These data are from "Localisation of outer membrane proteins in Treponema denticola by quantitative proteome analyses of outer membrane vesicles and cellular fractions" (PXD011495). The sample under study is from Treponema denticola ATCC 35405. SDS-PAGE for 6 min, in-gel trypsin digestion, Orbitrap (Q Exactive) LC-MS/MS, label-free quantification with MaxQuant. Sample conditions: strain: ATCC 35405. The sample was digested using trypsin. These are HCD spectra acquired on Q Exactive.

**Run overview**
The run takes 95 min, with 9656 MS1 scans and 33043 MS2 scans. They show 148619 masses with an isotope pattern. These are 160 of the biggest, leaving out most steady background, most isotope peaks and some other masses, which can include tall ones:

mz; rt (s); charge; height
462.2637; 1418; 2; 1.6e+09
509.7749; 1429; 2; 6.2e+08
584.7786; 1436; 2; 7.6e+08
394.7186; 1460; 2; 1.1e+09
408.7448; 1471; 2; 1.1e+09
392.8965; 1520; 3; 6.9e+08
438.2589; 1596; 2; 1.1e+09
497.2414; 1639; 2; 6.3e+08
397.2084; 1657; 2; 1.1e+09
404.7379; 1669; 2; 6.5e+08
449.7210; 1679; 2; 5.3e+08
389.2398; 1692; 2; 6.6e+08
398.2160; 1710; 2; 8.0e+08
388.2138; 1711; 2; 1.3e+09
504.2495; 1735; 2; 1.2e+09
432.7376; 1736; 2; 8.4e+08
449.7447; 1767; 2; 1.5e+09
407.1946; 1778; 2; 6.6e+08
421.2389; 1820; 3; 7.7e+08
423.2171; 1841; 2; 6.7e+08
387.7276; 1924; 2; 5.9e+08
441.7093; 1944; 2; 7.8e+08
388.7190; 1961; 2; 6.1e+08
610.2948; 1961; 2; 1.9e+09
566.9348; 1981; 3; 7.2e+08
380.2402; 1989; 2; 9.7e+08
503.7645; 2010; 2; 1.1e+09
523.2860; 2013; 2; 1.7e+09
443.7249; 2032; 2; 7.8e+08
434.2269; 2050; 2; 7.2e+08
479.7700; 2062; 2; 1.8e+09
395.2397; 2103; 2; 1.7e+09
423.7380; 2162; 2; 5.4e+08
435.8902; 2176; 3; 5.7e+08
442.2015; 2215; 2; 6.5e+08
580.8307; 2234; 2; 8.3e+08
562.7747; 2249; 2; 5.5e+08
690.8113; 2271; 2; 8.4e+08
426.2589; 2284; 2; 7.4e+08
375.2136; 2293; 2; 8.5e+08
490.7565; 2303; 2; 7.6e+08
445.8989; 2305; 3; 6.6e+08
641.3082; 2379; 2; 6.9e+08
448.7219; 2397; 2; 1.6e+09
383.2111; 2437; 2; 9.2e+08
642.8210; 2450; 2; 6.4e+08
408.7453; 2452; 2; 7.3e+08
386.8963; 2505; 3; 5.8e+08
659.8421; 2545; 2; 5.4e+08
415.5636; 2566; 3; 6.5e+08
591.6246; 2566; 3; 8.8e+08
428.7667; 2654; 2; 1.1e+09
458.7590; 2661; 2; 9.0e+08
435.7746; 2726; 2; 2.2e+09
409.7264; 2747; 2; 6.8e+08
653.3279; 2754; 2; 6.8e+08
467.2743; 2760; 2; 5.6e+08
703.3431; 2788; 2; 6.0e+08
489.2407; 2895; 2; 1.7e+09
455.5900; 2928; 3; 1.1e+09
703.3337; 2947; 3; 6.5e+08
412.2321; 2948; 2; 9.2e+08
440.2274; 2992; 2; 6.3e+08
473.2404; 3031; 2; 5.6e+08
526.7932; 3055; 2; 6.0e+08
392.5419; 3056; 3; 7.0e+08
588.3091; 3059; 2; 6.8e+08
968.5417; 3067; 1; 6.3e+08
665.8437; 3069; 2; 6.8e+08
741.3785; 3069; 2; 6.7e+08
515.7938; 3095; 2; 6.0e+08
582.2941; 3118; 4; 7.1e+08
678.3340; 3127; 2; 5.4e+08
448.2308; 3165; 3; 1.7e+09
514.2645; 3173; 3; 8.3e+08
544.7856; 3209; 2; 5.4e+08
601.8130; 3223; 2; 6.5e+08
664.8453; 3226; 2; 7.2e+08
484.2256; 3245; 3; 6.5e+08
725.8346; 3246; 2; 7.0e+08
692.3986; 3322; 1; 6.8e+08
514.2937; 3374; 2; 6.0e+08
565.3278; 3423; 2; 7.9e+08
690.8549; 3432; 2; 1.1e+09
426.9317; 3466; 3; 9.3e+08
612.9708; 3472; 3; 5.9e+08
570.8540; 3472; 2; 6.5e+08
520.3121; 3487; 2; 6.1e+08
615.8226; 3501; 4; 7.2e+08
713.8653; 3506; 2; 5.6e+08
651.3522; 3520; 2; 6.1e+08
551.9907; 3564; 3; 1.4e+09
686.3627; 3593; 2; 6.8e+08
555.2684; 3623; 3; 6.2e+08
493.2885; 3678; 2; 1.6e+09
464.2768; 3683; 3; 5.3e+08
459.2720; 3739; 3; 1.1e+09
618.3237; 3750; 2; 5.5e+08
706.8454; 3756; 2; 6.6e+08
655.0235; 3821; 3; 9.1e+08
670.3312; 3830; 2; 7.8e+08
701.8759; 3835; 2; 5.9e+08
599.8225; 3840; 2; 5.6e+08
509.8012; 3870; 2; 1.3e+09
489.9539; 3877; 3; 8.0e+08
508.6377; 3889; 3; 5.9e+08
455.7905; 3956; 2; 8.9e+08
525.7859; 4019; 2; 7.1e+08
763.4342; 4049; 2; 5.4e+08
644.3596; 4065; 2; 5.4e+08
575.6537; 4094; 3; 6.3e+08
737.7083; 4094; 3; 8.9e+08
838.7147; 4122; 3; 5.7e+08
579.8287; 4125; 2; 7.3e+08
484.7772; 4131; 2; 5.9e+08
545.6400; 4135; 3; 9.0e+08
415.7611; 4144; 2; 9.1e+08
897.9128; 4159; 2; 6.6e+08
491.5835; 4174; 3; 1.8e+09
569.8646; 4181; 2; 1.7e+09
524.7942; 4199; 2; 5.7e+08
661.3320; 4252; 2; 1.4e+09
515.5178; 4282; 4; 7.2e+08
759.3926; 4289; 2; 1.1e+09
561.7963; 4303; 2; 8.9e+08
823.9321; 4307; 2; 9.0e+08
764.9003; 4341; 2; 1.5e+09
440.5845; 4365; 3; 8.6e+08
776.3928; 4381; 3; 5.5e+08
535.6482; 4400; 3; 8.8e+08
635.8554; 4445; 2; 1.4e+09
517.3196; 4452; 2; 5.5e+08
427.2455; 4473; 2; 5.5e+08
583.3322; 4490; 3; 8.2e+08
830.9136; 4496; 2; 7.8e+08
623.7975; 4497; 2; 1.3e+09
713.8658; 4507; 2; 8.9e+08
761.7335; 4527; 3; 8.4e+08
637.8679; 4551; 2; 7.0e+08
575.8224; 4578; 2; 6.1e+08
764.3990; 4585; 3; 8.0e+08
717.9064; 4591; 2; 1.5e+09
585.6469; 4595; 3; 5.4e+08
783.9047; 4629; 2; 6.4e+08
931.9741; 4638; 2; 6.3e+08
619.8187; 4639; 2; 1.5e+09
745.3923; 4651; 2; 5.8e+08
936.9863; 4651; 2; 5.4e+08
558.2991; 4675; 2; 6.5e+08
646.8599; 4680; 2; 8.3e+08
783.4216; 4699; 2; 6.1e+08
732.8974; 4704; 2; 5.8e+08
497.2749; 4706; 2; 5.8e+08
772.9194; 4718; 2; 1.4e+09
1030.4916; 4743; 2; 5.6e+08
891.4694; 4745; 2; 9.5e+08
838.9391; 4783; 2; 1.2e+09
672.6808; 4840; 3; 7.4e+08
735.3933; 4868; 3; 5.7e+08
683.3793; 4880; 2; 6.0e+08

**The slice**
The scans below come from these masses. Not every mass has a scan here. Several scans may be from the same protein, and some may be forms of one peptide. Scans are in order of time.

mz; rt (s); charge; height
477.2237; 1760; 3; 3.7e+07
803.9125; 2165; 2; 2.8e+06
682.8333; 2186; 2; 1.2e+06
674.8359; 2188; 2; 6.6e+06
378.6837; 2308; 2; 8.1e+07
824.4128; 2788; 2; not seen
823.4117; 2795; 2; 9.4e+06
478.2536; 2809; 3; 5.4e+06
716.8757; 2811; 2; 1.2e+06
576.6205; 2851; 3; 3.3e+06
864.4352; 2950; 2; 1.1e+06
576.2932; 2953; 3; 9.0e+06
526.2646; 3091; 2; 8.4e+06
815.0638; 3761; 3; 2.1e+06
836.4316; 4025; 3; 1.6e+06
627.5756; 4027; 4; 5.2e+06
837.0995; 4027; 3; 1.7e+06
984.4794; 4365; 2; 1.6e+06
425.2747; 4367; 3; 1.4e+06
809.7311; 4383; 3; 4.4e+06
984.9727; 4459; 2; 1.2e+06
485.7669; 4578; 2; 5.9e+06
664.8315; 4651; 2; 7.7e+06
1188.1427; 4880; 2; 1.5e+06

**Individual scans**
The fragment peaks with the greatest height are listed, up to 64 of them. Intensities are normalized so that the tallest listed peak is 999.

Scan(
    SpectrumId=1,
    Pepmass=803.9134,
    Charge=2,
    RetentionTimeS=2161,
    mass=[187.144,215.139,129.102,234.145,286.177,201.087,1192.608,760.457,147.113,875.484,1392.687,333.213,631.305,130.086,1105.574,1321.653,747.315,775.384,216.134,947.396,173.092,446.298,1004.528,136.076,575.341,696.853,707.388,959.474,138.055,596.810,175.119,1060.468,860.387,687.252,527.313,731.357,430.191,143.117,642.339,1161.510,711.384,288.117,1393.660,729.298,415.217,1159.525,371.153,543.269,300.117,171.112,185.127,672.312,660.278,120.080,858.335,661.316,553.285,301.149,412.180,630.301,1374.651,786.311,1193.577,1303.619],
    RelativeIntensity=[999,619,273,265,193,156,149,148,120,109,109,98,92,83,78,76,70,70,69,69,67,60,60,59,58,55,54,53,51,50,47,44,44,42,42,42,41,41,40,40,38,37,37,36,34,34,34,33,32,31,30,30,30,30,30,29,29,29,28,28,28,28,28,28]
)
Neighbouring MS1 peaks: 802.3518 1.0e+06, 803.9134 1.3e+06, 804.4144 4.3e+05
What each peak is: 147.113 [y1 +K] | 234.145 [y2 +S] | 333.213 [y3 +V] | 446.298 [y4 +I] | 575.341 [y5 +E] | 760.457 [y7 +GK] | 875.484 [y8 +D] | 1004.528 [y9 +E] | 1105.574 [y10 +T] | 1192.608 [y11 +S] | 596.810 [y11++] | 1321.653 [y12 +E] | 1392.687 [y13 +A] | 696.853 [y13++] | 215.139 [b2 +TL] | 286.177 [b3 +A] | 415.217 [b4 +E] | 129.102 [y1-H2O] | 130.086 [y1-NH3] | 216.134 [y2-H2O] | 187.144 [a2] | 173.092 [int AE-CO] | 185.127 [int LA] | 201.087 [int AE] | 288.117 [int AES] | 301.149 [int DGK] | 430.191 [int EDGK]
Likeliest peptide: TLAESTEDGKEIVSK
Confidence in the match: near certain, 99%
Other contenders: none close
Protein: Methyl-accepting chemotaxis protein, putative (TDE_1284, Q73N71)

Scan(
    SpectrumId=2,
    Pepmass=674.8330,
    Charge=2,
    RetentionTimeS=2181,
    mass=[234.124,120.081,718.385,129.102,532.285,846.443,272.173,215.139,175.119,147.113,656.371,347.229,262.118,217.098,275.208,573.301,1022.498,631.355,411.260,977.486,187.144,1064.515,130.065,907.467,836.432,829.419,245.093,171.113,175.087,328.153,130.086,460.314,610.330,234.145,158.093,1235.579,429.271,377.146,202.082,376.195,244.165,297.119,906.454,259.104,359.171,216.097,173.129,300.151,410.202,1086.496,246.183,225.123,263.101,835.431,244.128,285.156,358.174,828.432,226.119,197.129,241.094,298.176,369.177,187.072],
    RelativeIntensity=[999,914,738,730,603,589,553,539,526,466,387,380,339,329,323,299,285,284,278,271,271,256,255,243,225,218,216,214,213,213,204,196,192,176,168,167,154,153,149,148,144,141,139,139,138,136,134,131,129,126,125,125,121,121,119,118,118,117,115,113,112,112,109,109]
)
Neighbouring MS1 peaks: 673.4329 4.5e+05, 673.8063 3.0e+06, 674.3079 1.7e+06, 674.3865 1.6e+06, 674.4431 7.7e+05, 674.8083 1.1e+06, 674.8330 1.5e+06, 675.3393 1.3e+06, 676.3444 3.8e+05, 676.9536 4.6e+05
What each peak is: 175.119 [y1 +R] | 376.195 [y3 +NS] | 532.285 [y5 +GV] | 631.355 [y6 +V] | 718.385 [y7 +S] | 846.443 [y8 +Q] | 977.486 [y9 +M] | 1064.515 [y10 +S] | 1235.579 [y12 +GN] | 171.113 [b2 +IG] | 285.156 [b3 +N] | 158.093 [y1-NH3] | 359.171 [y3-NH3] | 828.432 [y8-H2O] | 829.419 [y8-NH3] | 226.119 [int SVG-H2O] | 241.094 [int GNS-H2O] | 244.128 [int SVG] | 259.104 [int GNS] | 358.174 [int GVNS]
Likeliest peptide: IGNSMQSVGVNSR
Confidence in the match: very likely, 90%
Other contenders: none close
Protein: Methyl-accepting chemotaxis protein, putative (TDE_1284, Q73N71)

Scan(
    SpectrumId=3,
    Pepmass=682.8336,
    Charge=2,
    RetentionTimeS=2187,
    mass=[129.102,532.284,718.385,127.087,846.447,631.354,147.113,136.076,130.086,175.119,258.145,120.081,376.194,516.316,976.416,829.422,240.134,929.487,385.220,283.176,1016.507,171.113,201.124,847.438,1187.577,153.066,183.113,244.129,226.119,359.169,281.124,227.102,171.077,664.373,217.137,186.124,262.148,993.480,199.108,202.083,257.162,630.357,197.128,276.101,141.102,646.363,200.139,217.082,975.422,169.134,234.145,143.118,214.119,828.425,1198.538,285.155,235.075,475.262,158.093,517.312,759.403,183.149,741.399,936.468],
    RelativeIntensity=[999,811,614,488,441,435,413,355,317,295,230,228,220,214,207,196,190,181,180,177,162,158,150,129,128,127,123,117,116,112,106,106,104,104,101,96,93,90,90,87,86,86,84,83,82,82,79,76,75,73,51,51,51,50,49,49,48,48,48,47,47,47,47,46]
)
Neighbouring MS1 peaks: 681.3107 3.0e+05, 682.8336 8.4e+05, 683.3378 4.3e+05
Relative to scan 2, this peptide measures about 16.00 Da heavier. Shared peaks include that scan's b2, b3, y1, y3, y5, y6, y7 and y8. Shifted by that mass: that scan's y9 to 993.480.
What each peak is: 175.119 [y1 +R] | 262.148 [y2 +S] | 376.194 [y3 +N] | 475.262 [y4 +V] | 532.284 [y5 +G] | 631.354 [y6 +V] | 718.385 [y7 +S] | 846.447 [y8 +Q] | 993.480 [y9 +M(+15.99)] | 171.113 [b2 +IG] | 285.155 [b3 +N] | 158.093 [y1-NH3] | 359.169 [y3-NH3] | 828.425 [y8-H2O] | 829.422 [y8-NH3] | 929.487 [y9-CH4SO] | 1016.507 [y10-CH4SO] | 1187.577 [y12-CH4SO] | 143.118 [a2] | 257.162 [a3] | 226.119 [int SVG-H2O] | 244.129 [int SVG]
Likeliest peptide: IGNSM(+15.99)QSVGVNSR
Confidence in the match: near certain, 99%
Other contenders: none close
Protein: Methyl-accepting chemotaxis protein, putative (TDE_1284, Q73N71)

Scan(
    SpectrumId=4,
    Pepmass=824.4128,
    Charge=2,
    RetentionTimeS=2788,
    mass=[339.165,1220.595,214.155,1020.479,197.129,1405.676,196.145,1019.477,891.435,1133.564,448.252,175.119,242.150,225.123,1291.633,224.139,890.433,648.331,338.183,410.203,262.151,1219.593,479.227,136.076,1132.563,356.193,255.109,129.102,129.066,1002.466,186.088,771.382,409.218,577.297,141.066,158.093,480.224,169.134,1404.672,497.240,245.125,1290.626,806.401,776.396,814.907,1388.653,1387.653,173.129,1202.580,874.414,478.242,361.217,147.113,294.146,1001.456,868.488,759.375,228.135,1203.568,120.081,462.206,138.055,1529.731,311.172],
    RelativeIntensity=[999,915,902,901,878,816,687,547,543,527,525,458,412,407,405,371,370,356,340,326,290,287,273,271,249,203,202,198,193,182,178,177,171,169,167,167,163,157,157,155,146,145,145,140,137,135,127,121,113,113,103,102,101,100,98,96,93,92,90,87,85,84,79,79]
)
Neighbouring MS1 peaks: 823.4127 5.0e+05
What each peak is: 175.119 [y1 +R] | 262.151 [y2 +S] | 361.217 [y3 +V] | 448.252 [y4 +S] | 577.297 [y5 +E] | 648.331 [y6 +A] | 776.396 [y7 +Q] | 890.433 [y8 +N] | 1019.477 [y9 +E] | 1132.563 [y10 +I] | 1219.593 [y11 +S] | 1290.626 [y12 +A] | 1404.672 [y13 +N] | 759.375 [y14++ +L] | 242.150 [b2 +QL] | 356.193 [b3 +N] | 158.093 [y1-NH3] | 245.125 [y2-NH3] | 1001.456 [y9-H2O] | 1387.653 [y13-NH3] | 224.139 [b2-H2O] | 225.123 [b2-NH3] | 338.183 [b3-H2O] | 339.165 [b3-NH3] | 409.218 [b4-H2O] | 410.203 [b4-NH3] | 497.240 [b5-NH3] | 214.155 [a2] | 186.088 [int NA] | 228.135 [int LN] | 891.435 [y8 iso1] | 1002.466 [y9-H2O iso1] | 1020.479 [y9 iso1] | 1133.564 [y10 iso1] | 1220.595 [y11 iso1] | 1291.633 [y12 iso1] | 1388.653 [y13-NH3 iso1] | 1405.676 [y13 iso1]
Likeliest peptide: QLNASIENQAESVSR as its M+2 isotope
Confidence in the match: near certain, 99%
Other contenders: none close
Protein: Methyl-accepting chemotaxis protein, putative (TDE_1284, Q73N71)

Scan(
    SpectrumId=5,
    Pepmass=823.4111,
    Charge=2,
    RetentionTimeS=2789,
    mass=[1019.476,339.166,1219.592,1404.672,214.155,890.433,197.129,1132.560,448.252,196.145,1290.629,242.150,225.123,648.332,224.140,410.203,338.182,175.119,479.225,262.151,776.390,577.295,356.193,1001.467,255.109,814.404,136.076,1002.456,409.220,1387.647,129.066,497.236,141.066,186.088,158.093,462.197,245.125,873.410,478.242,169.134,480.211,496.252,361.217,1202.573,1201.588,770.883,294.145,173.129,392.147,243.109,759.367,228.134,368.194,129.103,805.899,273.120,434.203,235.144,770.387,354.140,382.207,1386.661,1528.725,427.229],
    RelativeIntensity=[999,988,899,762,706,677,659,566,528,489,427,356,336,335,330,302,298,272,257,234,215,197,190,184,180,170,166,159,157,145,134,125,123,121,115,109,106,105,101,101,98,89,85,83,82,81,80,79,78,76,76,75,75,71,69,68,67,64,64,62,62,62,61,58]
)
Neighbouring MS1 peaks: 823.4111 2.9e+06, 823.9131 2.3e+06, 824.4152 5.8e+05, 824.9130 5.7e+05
What each peak is: 175.119 [y1 +R] | 262.151 [y2 +S] | 361.217 [y3 +V] | 448.252 [y4 +S] | 577.295 [y5 +E] | 648.332 [y6 +A] | 776.390 [y7 +Q] | 890.433 [y8 +N] | 1019.476 [y9 +E] | 1132.560 [y10 +I] | 1219.592 [y11 +S] | 1290.629 [y12 +A] | 1404.672 [y13 +N] | 242.150 [b2 +QL] | 356.193 [b3 +N] | 427.229 [b4 +A] | 158.093 [y1-NH3] | 245.125 [y2-NH3] | 873.410 [y8-NH3] | 1001.467 [y9-H2O] | 1002.456 [y9-NH3] | 1201.588 [y11-H2O] | 1202.573 [y11-NH3] | 1386.661 [y13-H2O] | 1387.647 [y13-NH3] | 224.140 [b2-H2O] | 225.123 [b2-NH3] | 338.182 [b3-H2O] | 339.166 [b3-NH3] | 409.220 [b4-H2O] | 410.203 [b4-NH3] | 496.252 [b5-H2O] | 497.236 [b5-NH3] | 214.155 [a2] | 814.404 [precursor-H2O++] | 186.088 [int NA] | 228.134 [int LN] | 243.109 [int NQ] | 255.109 [int NAS-H2O] | 273.120 [int NAS]
Likeliest peptide: QLNASIENQAESVSR
Confidence in the match: near certain, 99%
Other contenders: none close
Protein: Methyl-accepting chemotaxis protein, putative (TDE_1284, Q73N71)

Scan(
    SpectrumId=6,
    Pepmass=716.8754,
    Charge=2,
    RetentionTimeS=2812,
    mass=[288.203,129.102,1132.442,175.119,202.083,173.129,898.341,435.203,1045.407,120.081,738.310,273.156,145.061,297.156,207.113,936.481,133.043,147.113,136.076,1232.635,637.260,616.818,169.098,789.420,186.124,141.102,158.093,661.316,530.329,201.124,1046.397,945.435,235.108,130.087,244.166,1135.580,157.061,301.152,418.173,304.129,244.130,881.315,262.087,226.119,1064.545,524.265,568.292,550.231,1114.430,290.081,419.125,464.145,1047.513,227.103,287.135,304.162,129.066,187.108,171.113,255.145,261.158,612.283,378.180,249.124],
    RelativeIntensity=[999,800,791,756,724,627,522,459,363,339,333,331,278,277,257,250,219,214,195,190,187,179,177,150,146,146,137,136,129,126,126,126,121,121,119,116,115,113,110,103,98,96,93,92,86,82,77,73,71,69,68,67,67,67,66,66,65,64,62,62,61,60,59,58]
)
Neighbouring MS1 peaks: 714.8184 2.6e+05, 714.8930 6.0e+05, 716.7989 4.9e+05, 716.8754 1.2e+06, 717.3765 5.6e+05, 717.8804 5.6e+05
What each peak is: 175.119 [y1 +R] | 288.203 [y2 +I] | 661.316 [y5 +EED] | 789.420 [y6 +K] | 936.481 [y7 +F] | 1064.545 [y8 +Q] | 1135.580 [y9 +A] | 568.292 [y9++] | 1232.635 [y10 +P] | 616.818 [y10++] | 201.124 [b2 +SL] | 158.093 [y1-NH3] | 1047.513 [y8-NH3] | 524.265 [y8-NH3++] | 173.129 [a2] | 297.156 [int PAQ] | 120.081 [immonium F]
Likeliest peptide: SLPAQFKEEDIR
Confidence in the match: near certain, 99%
Other contenders: none close
Protein: Serine aminopeptidase S33 domain-containing protein (TDE_0877, Q73PC2)
Further peaks fit a co-eluting peptide: SGGVSFC(+57.02)TSDMER (2+), giving 145.061 [b2] | 202.083 [b3] | 301.152 [b4] | 304.162 [y2] | 435.203 [y3] | 550.231 [y4] | 637.260 [y5] | 738.310 [y6] | 898.341 [y7] | 1045.407 [y8] | 1132.442 [y9]

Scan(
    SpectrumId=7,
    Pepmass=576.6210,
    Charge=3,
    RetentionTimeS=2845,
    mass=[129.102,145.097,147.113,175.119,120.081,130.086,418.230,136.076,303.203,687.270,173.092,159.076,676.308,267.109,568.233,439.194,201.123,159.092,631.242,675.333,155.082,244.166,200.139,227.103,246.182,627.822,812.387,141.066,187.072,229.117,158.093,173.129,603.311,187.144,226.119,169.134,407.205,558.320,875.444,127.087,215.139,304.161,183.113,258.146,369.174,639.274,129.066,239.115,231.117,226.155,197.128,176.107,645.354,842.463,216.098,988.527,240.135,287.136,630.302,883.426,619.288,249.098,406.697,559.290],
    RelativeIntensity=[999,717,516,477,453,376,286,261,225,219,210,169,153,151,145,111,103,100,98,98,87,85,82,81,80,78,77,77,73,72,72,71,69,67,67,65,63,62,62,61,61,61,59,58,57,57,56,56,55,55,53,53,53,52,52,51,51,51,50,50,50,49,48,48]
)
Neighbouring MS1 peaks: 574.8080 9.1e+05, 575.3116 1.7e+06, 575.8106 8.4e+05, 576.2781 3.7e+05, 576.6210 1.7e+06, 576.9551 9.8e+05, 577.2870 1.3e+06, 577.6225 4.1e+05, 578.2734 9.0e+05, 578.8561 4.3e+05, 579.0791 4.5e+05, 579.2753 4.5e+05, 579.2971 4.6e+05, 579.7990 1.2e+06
What each peak is: 147.113 [y1 +K] | 246.182 [y2 +V] | 303.203 [y3 +G] | 418.230 [y4 +N(+0.98)] | 645.354 [y6 +NI] | 875.444 [y8 +TE] | 988.527 [y9 +I] | 559.290 [y10++ +E] | 627.822 [y11++ +H] | 173.092 [b2 +TA] | 129.102 [y1-H2O] | 130.086 [y1-NH3] | 155.082 [b2-H2O] | 145.097 [a2] | 439.194 [int DSVH]
Likeliest peptide: TADSVHEITENIN(+0.98)GVK
Confidence in the match: near certain, 99%
Other contenders: none close
Protein: Methyl-accepting chemotaxis protein, putative (TDE_1284, Q73N71)

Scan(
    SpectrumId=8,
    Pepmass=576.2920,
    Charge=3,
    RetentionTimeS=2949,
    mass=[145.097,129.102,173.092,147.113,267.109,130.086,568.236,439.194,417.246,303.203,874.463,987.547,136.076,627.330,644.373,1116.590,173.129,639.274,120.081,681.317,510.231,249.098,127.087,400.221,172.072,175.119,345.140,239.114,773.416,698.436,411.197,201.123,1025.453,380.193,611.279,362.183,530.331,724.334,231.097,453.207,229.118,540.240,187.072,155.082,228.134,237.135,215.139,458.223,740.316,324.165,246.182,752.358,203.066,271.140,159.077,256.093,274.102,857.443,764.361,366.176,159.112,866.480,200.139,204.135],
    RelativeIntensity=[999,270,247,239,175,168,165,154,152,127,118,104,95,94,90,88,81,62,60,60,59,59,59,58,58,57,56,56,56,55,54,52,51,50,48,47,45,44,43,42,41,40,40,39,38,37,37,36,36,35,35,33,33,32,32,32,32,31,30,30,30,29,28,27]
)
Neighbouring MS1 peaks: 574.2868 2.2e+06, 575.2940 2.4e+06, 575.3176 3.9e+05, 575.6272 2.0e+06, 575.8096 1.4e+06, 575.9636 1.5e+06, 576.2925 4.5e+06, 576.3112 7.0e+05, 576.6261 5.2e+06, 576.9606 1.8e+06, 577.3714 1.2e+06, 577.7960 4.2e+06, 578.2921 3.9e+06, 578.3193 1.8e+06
Compared with scan 7, this peptide measures about 0.99 Da lighter. Shared peaks include scan 7's b2, y1, y2 and y3. Shifted by that mass, divided by the ion's charge: that scan's y4 to 417.246, y6 to 644.373, y8 to 874.463, y9 to 987.547, y11++ to 627.330.
What each peak is: 147.113 [y1 +K] | 246.182 [y2 +V] | 303.203 [y3 +G] | 417.246 [y4 +N] | 530.331 [y5 +I] | 644.373 [y6 +N] | 773.416 [y7 +E] | 874.463 [y8 +T] | 987.547 [y9 +I] | 1116.590 [y10 +E] | 627.330 [y11++ +H] | 173.092 [b2 +TA] | 611.279 [b6] | 740.316 [b7 +E] | 129.102 [y1-H2O] | 130.086 [y1-NH3] | 400.221 [y4-NH3] | 857.443 [y8-NH3] | 155.082 [b2-H2O] | 145.097 [a2] | 159.077 [int AD-CO] | 172.072 [int NG] | 187.072 [int AD] | 200.139 [int NI-CO] | 203.066 [int DS] | 215.139 [int IT] | 228.134 [int NI] | 231.097 [int TE] | 237.135 [int VH] | 239.114 [int HE-CO] | 249.098 [int HE-H2O] | 256.093 [int ADS-H2O] | 267.109 [int HE] | 271.140 [int NGV] | 274.102 [int ADS] | 324.165 [int SVH] | 345.140 [int TEN] | 362.183 [int HEI-H2O] | 366.176 [int VHE] | 380.193 [int HEI] | 439.194 [int DSVH] | 453.207 [int SVHE] | 458.223 [int ITEN]
Likeliest peptide: TADSVHEITENINGVK
Confidence in the match: near certain, 99%
Other contenders: none close
Protein: Methyl-accepting chemotaxis protein, putative (TDE_1284, Q73N71)

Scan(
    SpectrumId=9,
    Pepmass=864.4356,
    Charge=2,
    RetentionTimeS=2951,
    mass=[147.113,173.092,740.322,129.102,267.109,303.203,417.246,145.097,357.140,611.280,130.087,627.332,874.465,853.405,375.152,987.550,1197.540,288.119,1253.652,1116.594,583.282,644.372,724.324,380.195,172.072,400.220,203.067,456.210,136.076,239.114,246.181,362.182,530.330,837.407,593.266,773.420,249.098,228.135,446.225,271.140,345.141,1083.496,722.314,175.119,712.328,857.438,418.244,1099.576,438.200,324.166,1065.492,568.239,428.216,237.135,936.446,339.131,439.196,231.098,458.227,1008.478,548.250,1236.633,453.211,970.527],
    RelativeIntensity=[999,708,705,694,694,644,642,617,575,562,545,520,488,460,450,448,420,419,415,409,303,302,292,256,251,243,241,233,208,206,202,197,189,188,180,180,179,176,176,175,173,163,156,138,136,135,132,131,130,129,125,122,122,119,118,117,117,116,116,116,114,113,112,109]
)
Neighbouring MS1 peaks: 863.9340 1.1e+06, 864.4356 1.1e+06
What each peak is: 147.113 [y1 +K] | 246.181 [y2 +V] | 303.203 [y3 +G] | 417.246 [y4 +N] | 530.330 [y5 +I] | 644.372 [y6 +N] | 773.420 [y7 +E] | 874.465 [y8 +T] | 987.550 [y9 +I] | 1116.594 [y10 +E] | 1253.652 [y11 +H] | 627.332 [y11++] | 173.092 [b2 +TA] | 288.119 [b3 +D] | 375.152 [b4 +S] | 611.280 [b6 +VH] | 740.322 [b7 +E] | 853.405 [b8 +I] | 1083.496 [b10 +TE] | 1197.540 [b11 +N] | 129.102 [y1-H2O] | 130.087 [y1-NH3] | 400.220 [y4-NH3] | 857.438 [y8-NH3] | 970.527 [y9-NH3] | 1236.633 [y11-NH3] | 357.140 [b4-H2O] | 456.210 [b5-H2O] | 593.266 [b6-H2O] | 722.314 [b7-H2O] | 936.446 [b9-H2O] | 1065.492 [b10-H2O] | 145.097 [a2] | 583.282 [a6] | 712.328 [a7] | 172.072 [int NG] | 203.067 [int DS] | 228.135 [int NI] | 231.098 [int TE] | 237.135 [int VH] | 239.114 [int HE-CO] | 249.098 [int HE-H2O] | 267.109 [int HE] | 271.140 [int NGV] | 324.166 [int SVH] | 345.141 [int TEN] | 362.182 [int HEI-H2O] | 380.195 [int HEI] | 439.196 [int DSVH] | 453.211 [int SVHE] | 458.227 [int ITEN]
Likeliest peptide: TADSVHEITENINGVK as its M+1 isotope
Confidence in the match: near certain, 99%
Other contenders: none close
Protein: Methyl-accepting chemotaxis protein, putative (TDE_1284, Q73N71)

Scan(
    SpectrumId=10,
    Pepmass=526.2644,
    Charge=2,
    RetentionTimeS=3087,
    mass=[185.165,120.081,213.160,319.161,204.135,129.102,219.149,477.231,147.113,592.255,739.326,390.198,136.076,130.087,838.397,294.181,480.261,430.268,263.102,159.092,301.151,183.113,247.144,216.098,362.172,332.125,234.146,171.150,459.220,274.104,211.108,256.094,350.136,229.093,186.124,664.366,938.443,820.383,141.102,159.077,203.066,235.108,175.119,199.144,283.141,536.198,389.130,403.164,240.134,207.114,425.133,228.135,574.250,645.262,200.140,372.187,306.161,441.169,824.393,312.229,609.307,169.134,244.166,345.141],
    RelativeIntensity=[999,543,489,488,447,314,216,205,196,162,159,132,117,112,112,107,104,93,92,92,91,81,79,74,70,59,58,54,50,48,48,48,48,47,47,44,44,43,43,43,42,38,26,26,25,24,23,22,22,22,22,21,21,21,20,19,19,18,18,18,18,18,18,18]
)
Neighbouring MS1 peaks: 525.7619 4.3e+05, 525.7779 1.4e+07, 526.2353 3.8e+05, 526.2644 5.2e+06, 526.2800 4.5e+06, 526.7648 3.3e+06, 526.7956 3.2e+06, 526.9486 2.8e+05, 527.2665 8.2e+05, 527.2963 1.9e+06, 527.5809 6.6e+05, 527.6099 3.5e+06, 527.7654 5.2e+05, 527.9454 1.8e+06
What each peak is: 147.113 [y1 +K] | 294.181 [y2 +F] | 480.261 [y3 +W] | 609.307 [y4 +E] | 824.393 [y6 +NT] | 938.443 [y7 +N] | 228.135 [b2 +IN] | 129.102 [y1-H2O] | 130.087 [y1-NH3] | 211.108 [b2-NH3] | 200.140 [a2] | 120.081 [immonium F] | 159.092 [immonium W]
Likeliest peptide: INNTEWFK
Confidence in the match: near certain, 99%
Other contenders: none close
Protein: Methyl-accepting chemotaxis protein, putative (TDE_1284, Q73N71)

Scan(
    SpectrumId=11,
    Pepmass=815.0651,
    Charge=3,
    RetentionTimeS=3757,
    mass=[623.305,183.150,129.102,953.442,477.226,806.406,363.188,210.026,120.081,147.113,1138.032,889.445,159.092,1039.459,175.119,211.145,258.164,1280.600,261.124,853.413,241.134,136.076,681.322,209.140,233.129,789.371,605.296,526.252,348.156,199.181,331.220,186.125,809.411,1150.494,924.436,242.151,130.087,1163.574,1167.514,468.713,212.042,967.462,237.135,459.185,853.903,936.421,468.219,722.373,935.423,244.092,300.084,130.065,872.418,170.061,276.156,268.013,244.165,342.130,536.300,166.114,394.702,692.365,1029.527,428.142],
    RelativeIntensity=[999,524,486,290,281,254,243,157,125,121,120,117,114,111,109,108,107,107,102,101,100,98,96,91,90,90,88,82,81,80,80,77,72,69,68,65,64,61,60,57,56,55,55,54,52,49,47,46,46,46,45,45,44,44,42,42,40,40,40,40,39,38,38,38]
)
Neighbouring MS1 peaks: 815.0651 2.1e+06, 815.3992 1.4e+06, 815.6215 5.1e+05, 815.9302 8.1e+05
What each peak is: 147.113 [y1 +K] | 276.156 [y2 +E] | 363.188 [y3 +S] | 526.252 [y4 +Y] | 623.305 [y5 +P] | 722.373 [y6 +V] | 809.411 [y7 +S] | 924.436 [y8 +D] | 1039.459 [y9 +D] | 1167.514 [y10 +Q] | 1280.600 [y11 +I] | 692.365 [b6] | 806.406 [b7 +N] | 953.442 [b8 +M(+15.99)] | 477.226 [b8++] | 1163.574 [b10 +PI] | 129.102 [y1-H2O] | 130.087 [y1-NH3] | 605.296 [y5-H2O] | 1150.494 [y10-NH3] | 789.371 [b7-NH3] | 394.702 [b7-H2O++] | 889.445 [b8-CH4SO] | 935.423 [b8-H2O] | 936.421 [b8-NH3] | 468.219 [b8-H2O++] | 468.713 [b8-NH3++] | 183.150 [int PI-CO] | 211.145 [int PI] | 233.129 [int PY-CO] | 242.151 [int IQ] | 244.092 [int QD] | 261.124 [int PY] | 348.156 [int PYS] | 120.081 [immonium F] | 136.076 [immonium Y]
Likeliest peptide: KLDTFSNM(+15.99)PIIQDDSVPYSEK
Confidence in the match: near certain, 99%
Other contenders: none close
Protein: Methyl-accepting chemotaxis protein, putative (TDE_1284, Q73N71)

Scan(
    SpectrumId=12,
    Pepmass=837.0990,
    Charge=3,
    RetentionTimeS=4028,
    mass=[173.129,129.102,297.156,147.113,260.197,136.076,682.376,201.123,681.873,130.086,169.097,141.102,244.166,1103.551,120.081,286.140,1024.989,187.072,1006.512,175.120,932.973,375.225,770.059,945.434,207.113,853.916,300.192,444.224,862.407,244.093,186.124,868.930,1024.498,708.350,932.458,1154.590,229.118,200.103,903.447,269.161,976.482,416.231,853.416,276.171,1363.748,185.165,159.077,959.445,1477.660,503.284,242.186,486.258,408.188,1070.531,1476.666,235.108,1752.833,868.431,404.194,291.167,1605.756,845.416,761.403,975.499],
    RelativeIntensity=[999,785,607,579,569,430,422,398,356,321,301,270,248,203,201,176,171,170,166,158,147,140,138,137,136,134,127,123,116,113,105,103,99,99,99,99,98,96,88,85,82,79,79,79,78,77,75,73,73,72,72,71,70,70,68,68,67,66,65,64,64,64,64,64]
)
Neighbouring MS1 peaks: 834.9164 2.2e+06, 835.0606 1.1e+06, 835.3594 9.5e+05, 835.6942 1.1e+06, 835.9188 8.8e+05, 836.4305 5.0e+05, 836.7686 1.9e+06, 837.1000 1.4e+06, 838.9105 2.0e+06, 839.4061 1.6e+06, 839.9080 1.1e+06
What each peak is: 147.113 [y1 +K] | 260.197 [y2 +L] | 375.225 [y3 +D] | 503.284 [y4 +Q] | 1363.748 [y11] | 682.376 [y11++] | 868.930 [y14++ +EED] | 932.973 [y15++ +K] | 1006.512 [y16++ +F] | 1070.531 [y17++ +Q] | 1154.590 [y19++ +PA] | 770.059 [y19+++] | 201.123 [b2 +SL] | 129.102 [y1-H2O] | 130.086 [y1-NH3] | 242.186 [y2-H2O] | 486.258 [y4-NH3] | 945.434 [b16-NH3++] | 173.129 [a2] | 297.156 [int PAQ] | 444.224 [int PAQF] | 120.081 [immonium F]
Likeliest peptide: SLPAQFKEEDIRFETN(+0.98)VQDLK as its M+1 isotope
Confidence in the match: very likely, 85%
Other contenders: other - long shot, 15%
Protein: Serine aminopeptidase S33 domain-containing protein (TDE_0877, Q73PC2)

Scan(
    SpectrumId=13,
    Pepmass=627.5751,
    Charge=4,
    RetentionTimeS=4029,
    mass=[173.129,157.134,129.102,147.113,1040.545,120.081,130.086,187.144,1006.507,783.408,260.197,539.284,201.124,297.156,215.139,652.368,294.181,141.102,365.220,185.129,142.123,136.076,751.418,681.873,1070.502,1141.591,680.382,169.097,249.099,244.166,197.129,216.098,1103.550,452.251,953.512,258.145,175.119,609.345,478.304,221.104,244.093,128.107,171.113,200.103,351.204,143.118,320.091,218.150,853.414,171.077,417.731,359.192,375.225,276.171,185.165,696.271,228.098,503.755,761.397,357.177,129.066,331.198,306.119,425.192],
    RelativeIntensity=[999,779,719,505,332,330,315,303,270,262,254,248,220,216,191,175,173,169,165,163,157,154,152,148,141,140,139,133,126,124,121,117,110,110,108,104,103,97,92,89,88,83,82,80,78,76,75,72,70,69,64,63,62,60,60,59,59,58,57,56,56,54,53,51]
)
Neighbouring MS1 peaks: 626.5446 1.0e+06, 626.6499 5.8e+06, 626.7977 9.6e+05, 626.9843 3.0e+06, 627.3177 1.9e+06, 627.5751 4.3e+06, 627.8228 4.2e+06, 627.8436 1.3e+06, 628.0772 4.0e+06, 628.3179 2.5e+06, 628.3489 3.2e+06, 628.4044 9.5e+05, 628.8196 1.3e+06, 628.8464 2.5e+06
What each peak is: 147.113 [y1 +K] | 260.197 [y2 +L] | 375.225 [y3 +D] | 681.873 [y11++] | 201.124 [b2 +SL] | 129.102 [y1-H2O] | 130.086 [y1-NH3] | 351.204 [b4-H2O] | 173.129 [a2] | 297.156 [int PAQ] | 120.081 [immonium F]
Likeliest peptide: SLPAQFKEEDIRFETNVQDLK
Confidence in the match: very likely, 90%
Other contenders: none close
Protein: Serine aminopeptidase S33 domain-containing protein (TDE_0877, Q73PC2)
Further peaks fit a co-eluting peptide: AIGDM(+15.99)AAMIAFK (2+), giving 185.129 [b2] | 294.181 [y2] | 357.177 [b4] | 365.220 [y3] | 478.304 [y4] | 609.345 [y5] | 680.382 [y6] | 751.418 [y7] | 1070.502 [y10]

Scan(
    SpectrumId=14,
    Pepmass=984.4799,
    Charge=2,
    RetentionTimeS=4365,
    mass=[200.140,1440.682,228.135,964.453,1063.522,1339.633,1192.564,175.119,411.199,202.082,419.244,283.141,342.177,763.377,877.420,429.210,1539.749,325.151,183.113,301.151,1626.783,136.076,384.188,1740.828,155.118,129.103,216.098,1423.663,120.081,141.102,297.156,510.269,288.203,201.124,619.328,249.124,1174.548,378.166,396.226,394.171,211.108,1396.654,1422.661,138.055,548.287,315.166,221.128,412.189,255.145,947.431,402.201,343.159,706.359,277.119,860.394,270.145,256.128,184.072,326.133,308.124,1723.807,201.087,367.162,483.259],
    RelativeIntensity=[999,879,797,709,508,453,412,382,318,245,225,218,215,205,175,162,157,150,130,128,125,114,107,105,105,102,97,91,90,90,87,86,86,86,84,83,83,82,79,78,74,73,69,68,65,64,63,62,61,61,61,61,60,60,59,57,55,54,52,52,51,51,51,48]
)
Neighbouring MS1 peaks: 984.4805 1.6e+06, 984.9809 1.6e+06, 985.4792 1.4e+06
What each peak is: 175.119 [y1 +R] | 288.203 [y2 +L] | 419.244 [y3 +M] | 548.287 [y4 +E] | 619.328 [y5 +A] | 706.359 [y6 +S] | 763.377 [y7 +G] | 877.420 [y8 +N] | 964.453 [y9 +S] | 1063.522 [y10 +V] | 1192.564 [y11 +E] | 1339.633 [y12 +F] | 1440.682 [y13 +T] | 1539.749 [y14 +V] | 1626.783 [y15 +S] | 1740.828 [y16 +N] | 228.135 [b2 +NI] | 342.177 [b3 +N] | 429.210 [b4 +S] | 860.394 [y8-NH3] | 947.431 [y9-NH3] | 1174.548 [y11-H2O] | 1422.661 [y13-H2O] | 1423.663 [y13-NH3] | 1723.807 [y16-NH3] | 211.108 [b2-NH3] | 325.151 [b3-NH3] | 411.199 [b4-H2O] | 510.269 [b5-H2O] | 200.140 [a2] | 183.113 [int VT-H2O] | 184.072 [int NS-H2O] | 201.087 [int AE] | 201.124 [int VT] | 202.082 [int NS] | 216.098 [int GSA] | 221.128 [int TF-CO] | 249.124 [int TF] | 277.119 [int FE] | 283.141 [int NSV-H2O] | 297.156 [int INS-H2O] | 301.151 [int NSV] | 315.166 [int INS] | 378.166 [int TFE] | 402.201 [int NSVT] | 120.081 [immonium F]
Likeliest peptide: NINSVTFEVSNGSAEMLR
Confidence in the match: near certain, 99%
Other contenders: none close
Protein: Methyl-accepting chemotaxis protein, putative (TDE_1284, Q73N71)

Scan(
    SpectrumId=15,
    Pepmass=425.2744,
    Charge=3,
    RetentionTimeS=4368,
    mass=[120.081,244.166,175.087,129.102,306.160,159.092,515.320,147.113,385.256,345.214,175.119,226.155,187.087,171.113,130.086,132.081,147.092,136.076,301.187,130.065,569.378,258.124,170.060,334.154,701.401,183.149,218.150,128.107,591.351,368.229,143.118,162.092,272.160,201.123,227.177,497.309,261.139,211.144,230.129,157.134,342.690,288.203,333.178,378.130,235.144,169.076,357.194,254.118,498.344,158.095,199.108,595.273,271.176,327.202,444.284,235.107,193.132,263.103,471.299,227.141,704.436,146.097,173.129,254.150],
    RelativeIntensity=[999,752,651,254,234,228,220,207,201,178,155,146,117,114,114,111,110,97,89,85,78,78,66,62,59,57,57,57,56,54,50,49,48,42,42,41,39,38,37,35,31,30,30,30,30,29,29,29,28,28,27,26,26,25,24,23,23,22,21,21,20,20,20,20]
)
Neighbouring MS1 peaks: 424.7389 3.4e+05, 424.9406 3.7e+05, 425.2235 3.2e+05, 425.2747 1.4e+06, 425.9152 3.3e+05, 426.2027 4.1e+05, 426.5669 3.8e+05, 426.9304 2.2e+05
What each peak is: 175.119 [y1 +R] | 288.203 [y2 +L] | 385.256 [y3 +P] | 193.132 [y3++] | 498.344 [y4 +I] | 569.378 [y5 +A] | 591.351 [b5] | 704.436 [b6 +L] | 158.095 [y1-NH3] | 271.176 [y2-NH3] | 368.229 [y3-NH3] | 136.076 [immonium Y]
Likeliest peptide: KYVSILAIPLR as its M+1 isotope
Confidence in the match: very likely, 85%
Other contenders: other - long shot, 15%
Protein: Methyl-accepting chemotaxis protein, putative (TDE_1284, Q73N71)

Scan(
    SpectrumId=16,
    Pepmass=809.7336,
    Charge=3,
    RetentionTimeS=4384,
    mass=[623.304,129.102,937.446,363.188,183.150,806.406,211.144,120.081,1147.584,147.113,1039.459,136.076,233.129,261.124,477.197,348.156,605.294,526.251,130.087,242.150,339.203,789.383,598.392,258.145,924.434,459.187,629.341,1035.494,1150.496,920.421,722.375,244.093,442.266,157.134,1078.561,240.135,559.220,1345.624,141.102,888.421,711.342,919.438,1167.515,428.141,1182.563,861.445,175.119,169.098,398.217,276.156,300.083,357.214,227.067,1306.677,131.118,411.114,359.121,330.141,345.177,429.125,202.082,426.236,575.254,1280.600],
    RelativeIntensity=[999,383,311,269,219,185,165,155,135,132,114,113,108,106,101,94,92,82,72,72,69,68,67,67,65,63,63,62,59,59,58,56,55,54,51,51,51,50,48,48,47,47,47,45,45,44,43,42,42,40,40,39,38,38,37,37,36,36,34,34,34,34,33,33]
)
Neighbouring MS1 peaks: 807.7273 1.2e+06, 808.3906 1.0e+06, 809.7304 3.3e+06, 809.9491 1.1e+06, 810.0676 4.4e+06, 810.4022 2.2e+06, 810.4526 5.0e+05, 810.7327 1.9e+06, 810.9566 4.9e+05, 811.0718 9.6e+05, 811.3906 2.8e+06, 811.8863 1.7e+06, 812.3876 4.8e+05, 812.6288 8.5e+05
Relative to scan 11, this peptide measures about 15.99 Da lighter. Recurring here: that scan's y3, y4, y5, y6, y8, y9, y10 and y11. Moved by the same mass: that scan's b8 to 937.446, b10 to 1147.584.
What each peak is: 147.113 [y1 +K] | 276.156 [y2 +E] | 363.188 [y3 +S] | 526.251 [y4 +Y] | 623.304 [y5 +P] | 722.375 [y6 +V] | 924.434 [y8 +DS] | 1039.459 [y9 +D] | 1167.515 [y10 +Q] | 1280.600 [y11 +I] | 357.214 [b3 +KLD] | 806.406 [b7] | 937.446 [b8 +M] | 1147.584 [b10 +PI] | 129.102 [y1-H2O] | 130.087 [y1-NH3] | 258.145 [y2-H2O] | 345.177 [y3-H2O] | 605.294 [y5-H2O] | 1150.496 [y10-NH3] | 575.254 [y10-H2O++] | 339.203 [b3-H2O] | 789.383 [b7-NH3] | 919.438 [b8-H2O] | 920.421 [b8-NH3] | 183.150 [int PI-CO] | 202.082 [int SN] | 211.144 [int PI] | 233.129 [int PY-CO] | 242.150 [int IQ] | 244.093 [int QD] | 261.124 [int PY] | 348.156 [int PYS] | 359.121 [int QDD] | 477.197 [int PYSE] | 120.081 [immonium F] | 136.076 [immonium Y]
Likeliest peptide: KLDTFSNMPIIQDDSVPYSEK
Confidence in the match: near certain, 99%
Other contenders: none close
Protein: Methyl-accepting chemotaxis protein, putative (TDE_1284, Q73N71)

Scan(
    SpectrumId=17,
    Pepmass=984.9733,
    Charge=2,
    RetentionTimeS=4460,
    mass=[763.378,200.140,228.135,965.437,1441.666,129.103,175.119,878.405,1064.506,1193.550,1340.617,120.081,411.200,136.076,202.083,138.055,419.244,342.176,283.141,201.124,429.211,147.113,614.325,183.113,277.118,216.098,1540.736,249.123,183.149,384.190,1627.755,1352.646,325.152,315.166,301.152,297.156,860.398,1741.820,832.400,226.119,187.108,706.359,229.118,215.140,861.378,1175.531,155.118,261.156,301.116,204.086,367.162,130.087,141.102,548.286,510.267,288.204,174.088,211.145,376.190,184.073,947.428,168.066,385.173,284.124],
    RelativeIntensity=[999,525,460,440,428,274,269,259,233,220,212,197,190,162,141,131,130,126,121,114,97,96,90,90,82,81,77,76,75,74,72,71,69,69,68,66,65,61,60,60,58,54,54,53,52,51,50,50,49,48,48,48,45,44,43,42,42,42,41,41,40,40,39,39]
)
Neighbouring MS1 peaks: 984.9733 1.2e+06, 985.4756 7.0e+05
Compared with scan 14, this peptide measures about 0.99 Da heavier. Shared peaks include scan 14's b3, b4, y1, y2, y3, y4, y6 and y7. Moved by the same mass: scan 14's y8 to 878.405, y9 to 965.437, y10 to 1064.506, y11 to 1193.550, y12 to 1340.617.
What each peak is: 175.119 [y1 +R] | 288.204 [y2 +L] | 419.244 [y3 +M] | 548.286 [y4 +E] | 706.359 [y6 +SA] | 763.378 [y7 +G] | 878.405 [y8 +N(+0.98)] | 965.437 [y9 +S] | 1064.506 [y10 +V] | 1193.550 [y11 +E] | 1340.617 [y12 +F] | 1441.666 [y13 +T] | 1540.736 [y14 +V] | 1627.755 [y15 +S] | 1741.820 [y16 +N] | 228.135 [b2 +NI] | 342.176 [b3 +N] | 429.211 [b4 +S] | 860.398 [y8-H2O] | 861.378 [y8-NH3] | 947.428 [y9-H2O] | 1175.531 [y11-H2O] | 325.152 [b3-NH3] | 411.200 [b4-H2O] | 510.267 [b5-H2O] | 200.140 [a2] | 174.088 [int NS-CO] | 183.113 [int VT-H2O] | 184.073 [int NS-H2O] | 187.108 [int SV] | 201.124 [int VT] | 202.083 [int NS] | 216.098 [int GSA] | 229.118 [int EV] | 249.123 [int TF] | 277.118 [int FE] | 283.141 [int NSV-H2O] | 297.156 [int INS-H2O] | 301.152 [int NSV] | 315.166 [int INS] | 376.190 [int FEV] | 120.081 [immonium F]
Likeliest peptide: NINSVTFEVSN(+0.98)GSAEMLR
Confidence in the match: near certain, 99%
Other contenders: none close
Protein: Methyl-accepting chemotaxis protein, putative (TDE_1284, Q73N71)

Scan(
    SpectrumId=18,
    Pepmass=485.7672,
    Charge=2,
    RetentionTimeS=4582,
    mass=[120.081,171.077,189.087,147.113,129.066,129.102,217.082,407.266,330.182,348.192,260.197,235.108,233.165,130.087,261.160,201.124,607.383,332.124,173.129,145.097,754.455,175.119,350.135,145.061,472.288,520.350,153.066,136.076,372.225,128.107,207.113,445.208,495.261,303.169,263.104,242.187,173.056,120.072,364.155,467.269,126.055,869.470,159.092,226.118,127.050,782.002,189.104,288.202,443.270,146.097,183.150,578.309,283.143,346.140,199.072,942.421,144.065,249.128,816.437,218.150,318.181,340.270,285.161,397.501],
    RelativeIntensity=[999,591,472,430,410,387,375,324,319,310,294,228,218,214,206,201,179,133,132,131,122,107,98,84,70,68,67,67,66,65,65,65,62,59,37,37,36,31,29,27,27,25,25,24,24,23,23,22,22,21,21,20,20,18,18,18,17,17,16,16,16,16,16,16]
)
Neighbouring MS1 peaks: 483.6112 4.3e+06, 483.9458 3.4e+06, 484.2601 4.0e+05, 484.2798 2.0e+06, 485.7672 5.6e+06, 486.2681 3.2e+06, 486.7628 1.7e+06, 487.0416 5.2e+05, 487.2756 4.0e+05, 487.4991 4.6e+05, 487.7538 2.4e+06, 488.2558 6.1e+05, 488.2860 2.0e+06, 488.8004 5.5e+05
What each peak is: 147.113 [y1 +K] | 260.197 [y2 +L] | 407.266 [y3 +F] | 520.350 [y4 +I] | 607.383 [y5 +S] | 754.455 [y6 +F] | 869.470 [y7 +D] | 217.082 [b2 +TD] | 364.155 [b3 +F] | 129.102 [y1-H2O] | 130.087 [y1-NH3] | 242.187 [y2-H2O] | 199.072 [b2-H2O] | 346.140 [b3-H2O] | 189.087 [a2] | 173.129 [int SI-CO] | 201.124 [int SI] | 207.113 [int FS-CO] | 233.165 [int IF-CO] | 235.108 [int FS] | 261.160 [int IF] | 263.104 [int DF] | 330.182 [int FSI-H2O] | 332.124 [int DFS-H2O] | 348.192 [int FSI] | 350.135 [int DFS] | 495.261 [int FSIF] | 120.081 [immonium F]
Likeliest peptide: TDFSIFLK
Confidence in the match: near certain, 99%
Other contenders: none close
Protein: Methyl-accepting chemotaxis protein, putative (TDE_1284, Q73N71)

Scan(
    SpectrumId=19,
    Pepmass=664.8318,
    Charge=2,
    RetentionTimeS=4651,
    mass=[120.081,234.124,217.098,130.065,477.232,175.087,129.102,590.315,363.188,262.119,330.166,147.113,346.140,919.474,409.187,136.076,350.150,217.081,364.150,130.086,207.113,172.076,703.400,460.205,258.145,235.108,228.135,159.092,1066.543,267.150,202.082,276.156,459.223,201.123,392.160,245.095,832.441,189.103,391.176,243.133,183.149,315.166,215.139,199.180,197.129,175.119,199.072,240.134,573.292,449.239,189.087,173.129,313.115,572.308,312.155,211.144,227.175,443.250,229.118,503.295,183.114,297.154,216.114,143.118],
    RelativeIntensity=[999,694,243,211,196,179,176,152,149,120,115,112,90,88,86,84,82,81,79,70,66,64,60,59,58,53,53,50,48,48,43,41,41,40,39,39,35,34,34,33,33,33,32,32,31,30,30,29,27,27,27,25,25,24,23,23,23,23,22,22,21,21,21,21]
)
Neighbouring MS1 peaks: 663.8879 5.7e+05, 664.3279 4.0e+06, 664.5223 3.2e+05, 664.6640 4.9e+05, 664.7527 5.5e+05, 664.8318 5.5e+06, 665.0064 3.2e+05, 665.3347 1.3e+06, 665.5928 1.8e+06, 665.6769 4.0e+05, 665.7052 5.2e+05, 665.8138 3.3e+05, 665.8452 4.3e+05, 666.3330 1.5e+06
What each peak is: 147.113 [y1 +K] | 276.156 [y2 +E] | 363.188 [y3 +S] | 477.232 [y4 +N] | 590.315 [y5 +L] | 703.400 [y6 +I] | 832.441 [y7 +E] | 919.474 [y8 +S] | 1066.543 [y9 +F] | 262.119 [b2 +NF] | 409.187 [b3 +F] | 129.102 [y1-H2O] | 130.086 [y1-NH3] | 258.145 [y2-H2O] | 459.223 [y4-H2O] | 460.205 [y4-NH3] | 572.308 [y5-H2O] | 573.292 [y5-NH3] | 245.095 [b2-NH3] | 391.176 [b3-H2O] | 392.160 [b3-NH3] | 234.124 [a2] | 189.087 [int SE-CO] | 199.072 [int SE-H2O] | 199.180 [int IL-CO] | 202.082 [int NS] | 207.113 [int FS-CO] | 215.139 [int EI-CO] | 217.081 [int SE] | 217.098 [int FS-H2O] | 227.175 [int IL] | 228.135 [int LN] | 235.108 [int FS] | 243.133 [int EI] | 297.154 [int LNS-H2O] | 312.155 [int SEI-H2O] | 315.166 [int LNS] | 330.166 [int SEI] | 346.140 [int FSE-H2O] | 364.150 [int FSE] | 443.250 [int SEIL] | 120.081 [immonium F]
Likeliest peptide: NFFSEILNSEK as its M+1 isotope
Confidence in the match: near certain, 99%
Other contenders: none close
Protein: Methyl-accepting chemotaxis protein, putative (TDE_1284, Q73N71)

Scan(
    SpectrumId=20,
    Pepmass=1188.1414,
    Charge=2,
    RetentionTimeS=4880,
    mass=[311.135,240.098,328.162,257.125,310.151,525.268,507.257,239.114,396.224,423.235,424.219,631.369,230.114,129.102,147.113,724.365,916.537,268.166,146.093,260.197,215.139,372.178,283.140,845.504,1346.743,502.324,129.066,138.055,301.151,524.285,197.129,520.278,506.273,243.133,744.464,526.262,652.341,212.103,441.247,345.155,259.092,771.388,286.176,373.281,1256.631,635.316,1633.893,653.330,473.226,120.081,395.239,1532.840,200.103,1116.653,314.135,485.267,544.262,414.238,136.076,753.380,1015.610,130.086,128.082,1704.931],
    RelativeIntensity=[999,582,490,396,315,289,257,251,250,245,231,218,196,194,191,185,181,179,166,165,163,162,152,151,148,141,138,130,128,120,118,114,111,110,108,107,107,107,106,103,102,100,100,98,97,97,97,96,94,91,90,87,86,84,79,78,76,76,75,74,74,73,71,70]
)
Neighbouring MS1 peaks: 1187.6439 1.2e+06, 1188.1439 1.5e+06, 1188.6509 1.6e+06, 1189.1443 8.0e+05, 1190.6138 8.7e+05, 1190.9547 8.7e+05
What each peak is: 147.113 [y1 +K] | 260.197 [y2 +I] | 373.281 [y3 +I] | 502.324 [y4 +Q(+0.98)] | 631.369 [y5 +E] | 845.504 [y7 +TI] | 916.537 [y8 +A] | 1015.610 [y9 +V] | 1116.653 [y10 +T] | 1346.743 [y12 +TE] | 1532.840 [y14 +SV] | 1633.893 [y15 +T] | 1704.931 [y16 +A] | 257.125 [b2 +QQ] | 328.162 [b3 +A] | 441.247 [b4 +L] | 129.102 [y1-H2O] | 130.086 [y1-NH3] | 239.114 [b2-H2O] | 240.098 [b2-NH3] | 310.151 [b3-H2O] | 311.135 [b3-NH3] | 423.235 [b4-H2O] | 424.219 [b4-NH3] | 524.285 [b5-H2O] | 525.268 [b5-NH3] | 652.341 [b6-H2O] | 653.330 [b6-NH3] | 724.365 [b7-NH3] | 197.129 [int LT-H2O] | 200.103 [int QA] | 212.103 [int TQ-H2O] | 215.139 [int LT] | 230.114 [int TQ] | 243.133 [int IE] | 259.092 [int EQ(+0.98)] | 268.166 [int ALT-H2O] | 283.140 [int TQA-H2O] | 286.176 [int ALT] | 301.151 [int TQA] | 372.178 [int IEQ(+0.98)] | 414.238 [int QALT] | 473.226 [int TIEQ(+0.98)]
Likeliest peptide: QQALTQATSVTETVATIEQ(+0.98)IIK as its M+1 isotope
Confidence in the match: very likely, 90%
Other contenders: none close
Protein: Methyl-accepting chemotaxis protein, putative (TDE_1284, Q73N71)

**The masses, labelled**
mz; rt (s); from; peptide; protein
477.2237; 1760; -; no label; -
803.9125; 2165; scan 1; TLAESTEDGKEIVSK; Methyl-accepting chemotaxis protein, putative (Q73N71)
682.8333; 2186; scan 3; IGNSM(+15.99)QSVGVNSR; Methyl-accepting chemotaxis protein, putative (Q73N71)
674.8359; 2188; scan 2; IGNSMQSVGVNSR; Methyl-accepting chemotaxis protein, putative (Q73N71)
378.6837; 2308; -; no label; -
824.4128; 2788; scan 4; QLNASIENQAESVSR as its M+2 isotope; Methyl-accepting chemotaxis protein, putative (Q73N71)
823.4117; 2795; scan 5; QLNASIENQAESVSR; Methyl-accepting chemotaxis protein, putative (Q73N71)
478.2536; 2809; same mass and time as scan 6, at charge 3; SLPAQFKEEDIR; Serine aminopeptidase S33 domain-containing protein (Q73PC2)
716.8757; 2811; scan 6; SLPAQFKEEDIR; Serine aminopeptidase S33 domain-containing protein (Q73PC2)
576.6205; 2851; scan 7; TADSVHEITENIN(+0.98)GVK; Methyl-accepting chemotaxis protein, putative (Q73N71)
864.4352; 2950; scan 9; TADSVHEITENINGVK as its M+1 isotope; Methyl-accepting chemotaxis protein, putative (Q73N71)
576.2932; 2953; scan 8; TADSVHEITENINGVK; Methyl-accepting chemotaxis protein, putative (Q73N71)
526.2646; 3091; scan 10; INNTEWFK; Methyl-accepting chemotaxis protein, putative (Q73N71)
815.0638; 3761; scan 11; KLDTFSNM(+15.99)PIIQDDSVPYSEK; Methyl-accepting chemotaxis protein, putative (Q73N71)
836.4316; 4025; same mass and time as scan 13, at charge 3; SLPAQFKEEDIRFETNVQDLK; Serine aminopeptidase S33 domain-containing protein (Q73PC2)
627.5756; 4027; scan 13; SLPAQFKEEDIRFETNVQDLK; Serine aminopeptidase S33 domain-containing protein (Q73PC2)
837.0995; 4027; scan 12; SLPAQFKEEDIRFETN(+0.98)VQDLK as its M+1 isotope; Serine aminopeptidase S33 domain-containing protein (Q73PC2)
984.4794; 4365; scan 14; NINSVTFEVSNGSAEMLR; Methyl-accepting chemotaxis protein, putative (Q73N71)
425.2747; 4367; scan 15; KYVSILAIPLR as its M+1 isotope; Methyl-accepting chemotaxis protein, putative (Q73N71)
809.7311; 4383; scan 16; KLDTFSNMPIIQDDSVPYSEK; Methyl-accepting chemotaxis protein, putative (Q73N71)
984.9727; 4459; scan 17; NINSVTFEVSN(+0.98)GSAEMLR; Methyl-accepting chemotaxis protein, putative (Q73N71)
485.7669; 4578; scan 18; TDFSIFLK; Methyl-accepting chemotaxis protein, putative (Q73N71)
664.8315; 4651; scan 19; NFFSEILNSEK as its M+1 isotope; Methyl-accepting chemotaxis protein, putative (Q73N71)
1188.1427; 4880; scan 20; QQALTQATSVTETVATIEQ(+0.98)IIK as its M+1 isotope; Methyl-accepting chemotaxis protein, putative (Q73N71)

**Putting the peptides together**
- Scans 1, 2, 3, 4, 5, 7, 8, 9, 10, 11, 14, 15, 16, 17, 18, 19 and 20: 11 peptides of Methyl-accepting chemotaxis protein, putative (TDE_1284, Q73N71). These scans cover residues 77-97, 135-142, 162-172, 227-245, 369-381, 397-434, 438-452, 480-494 and 627-644 of its 707 residues.
- Scans 6, 12 and 13: 2 peptides of Serine aminopeptidase S33 domain-containing protein (TDE_0877, Q73PC2). These scans cover residues 101-121 of its 316 residues.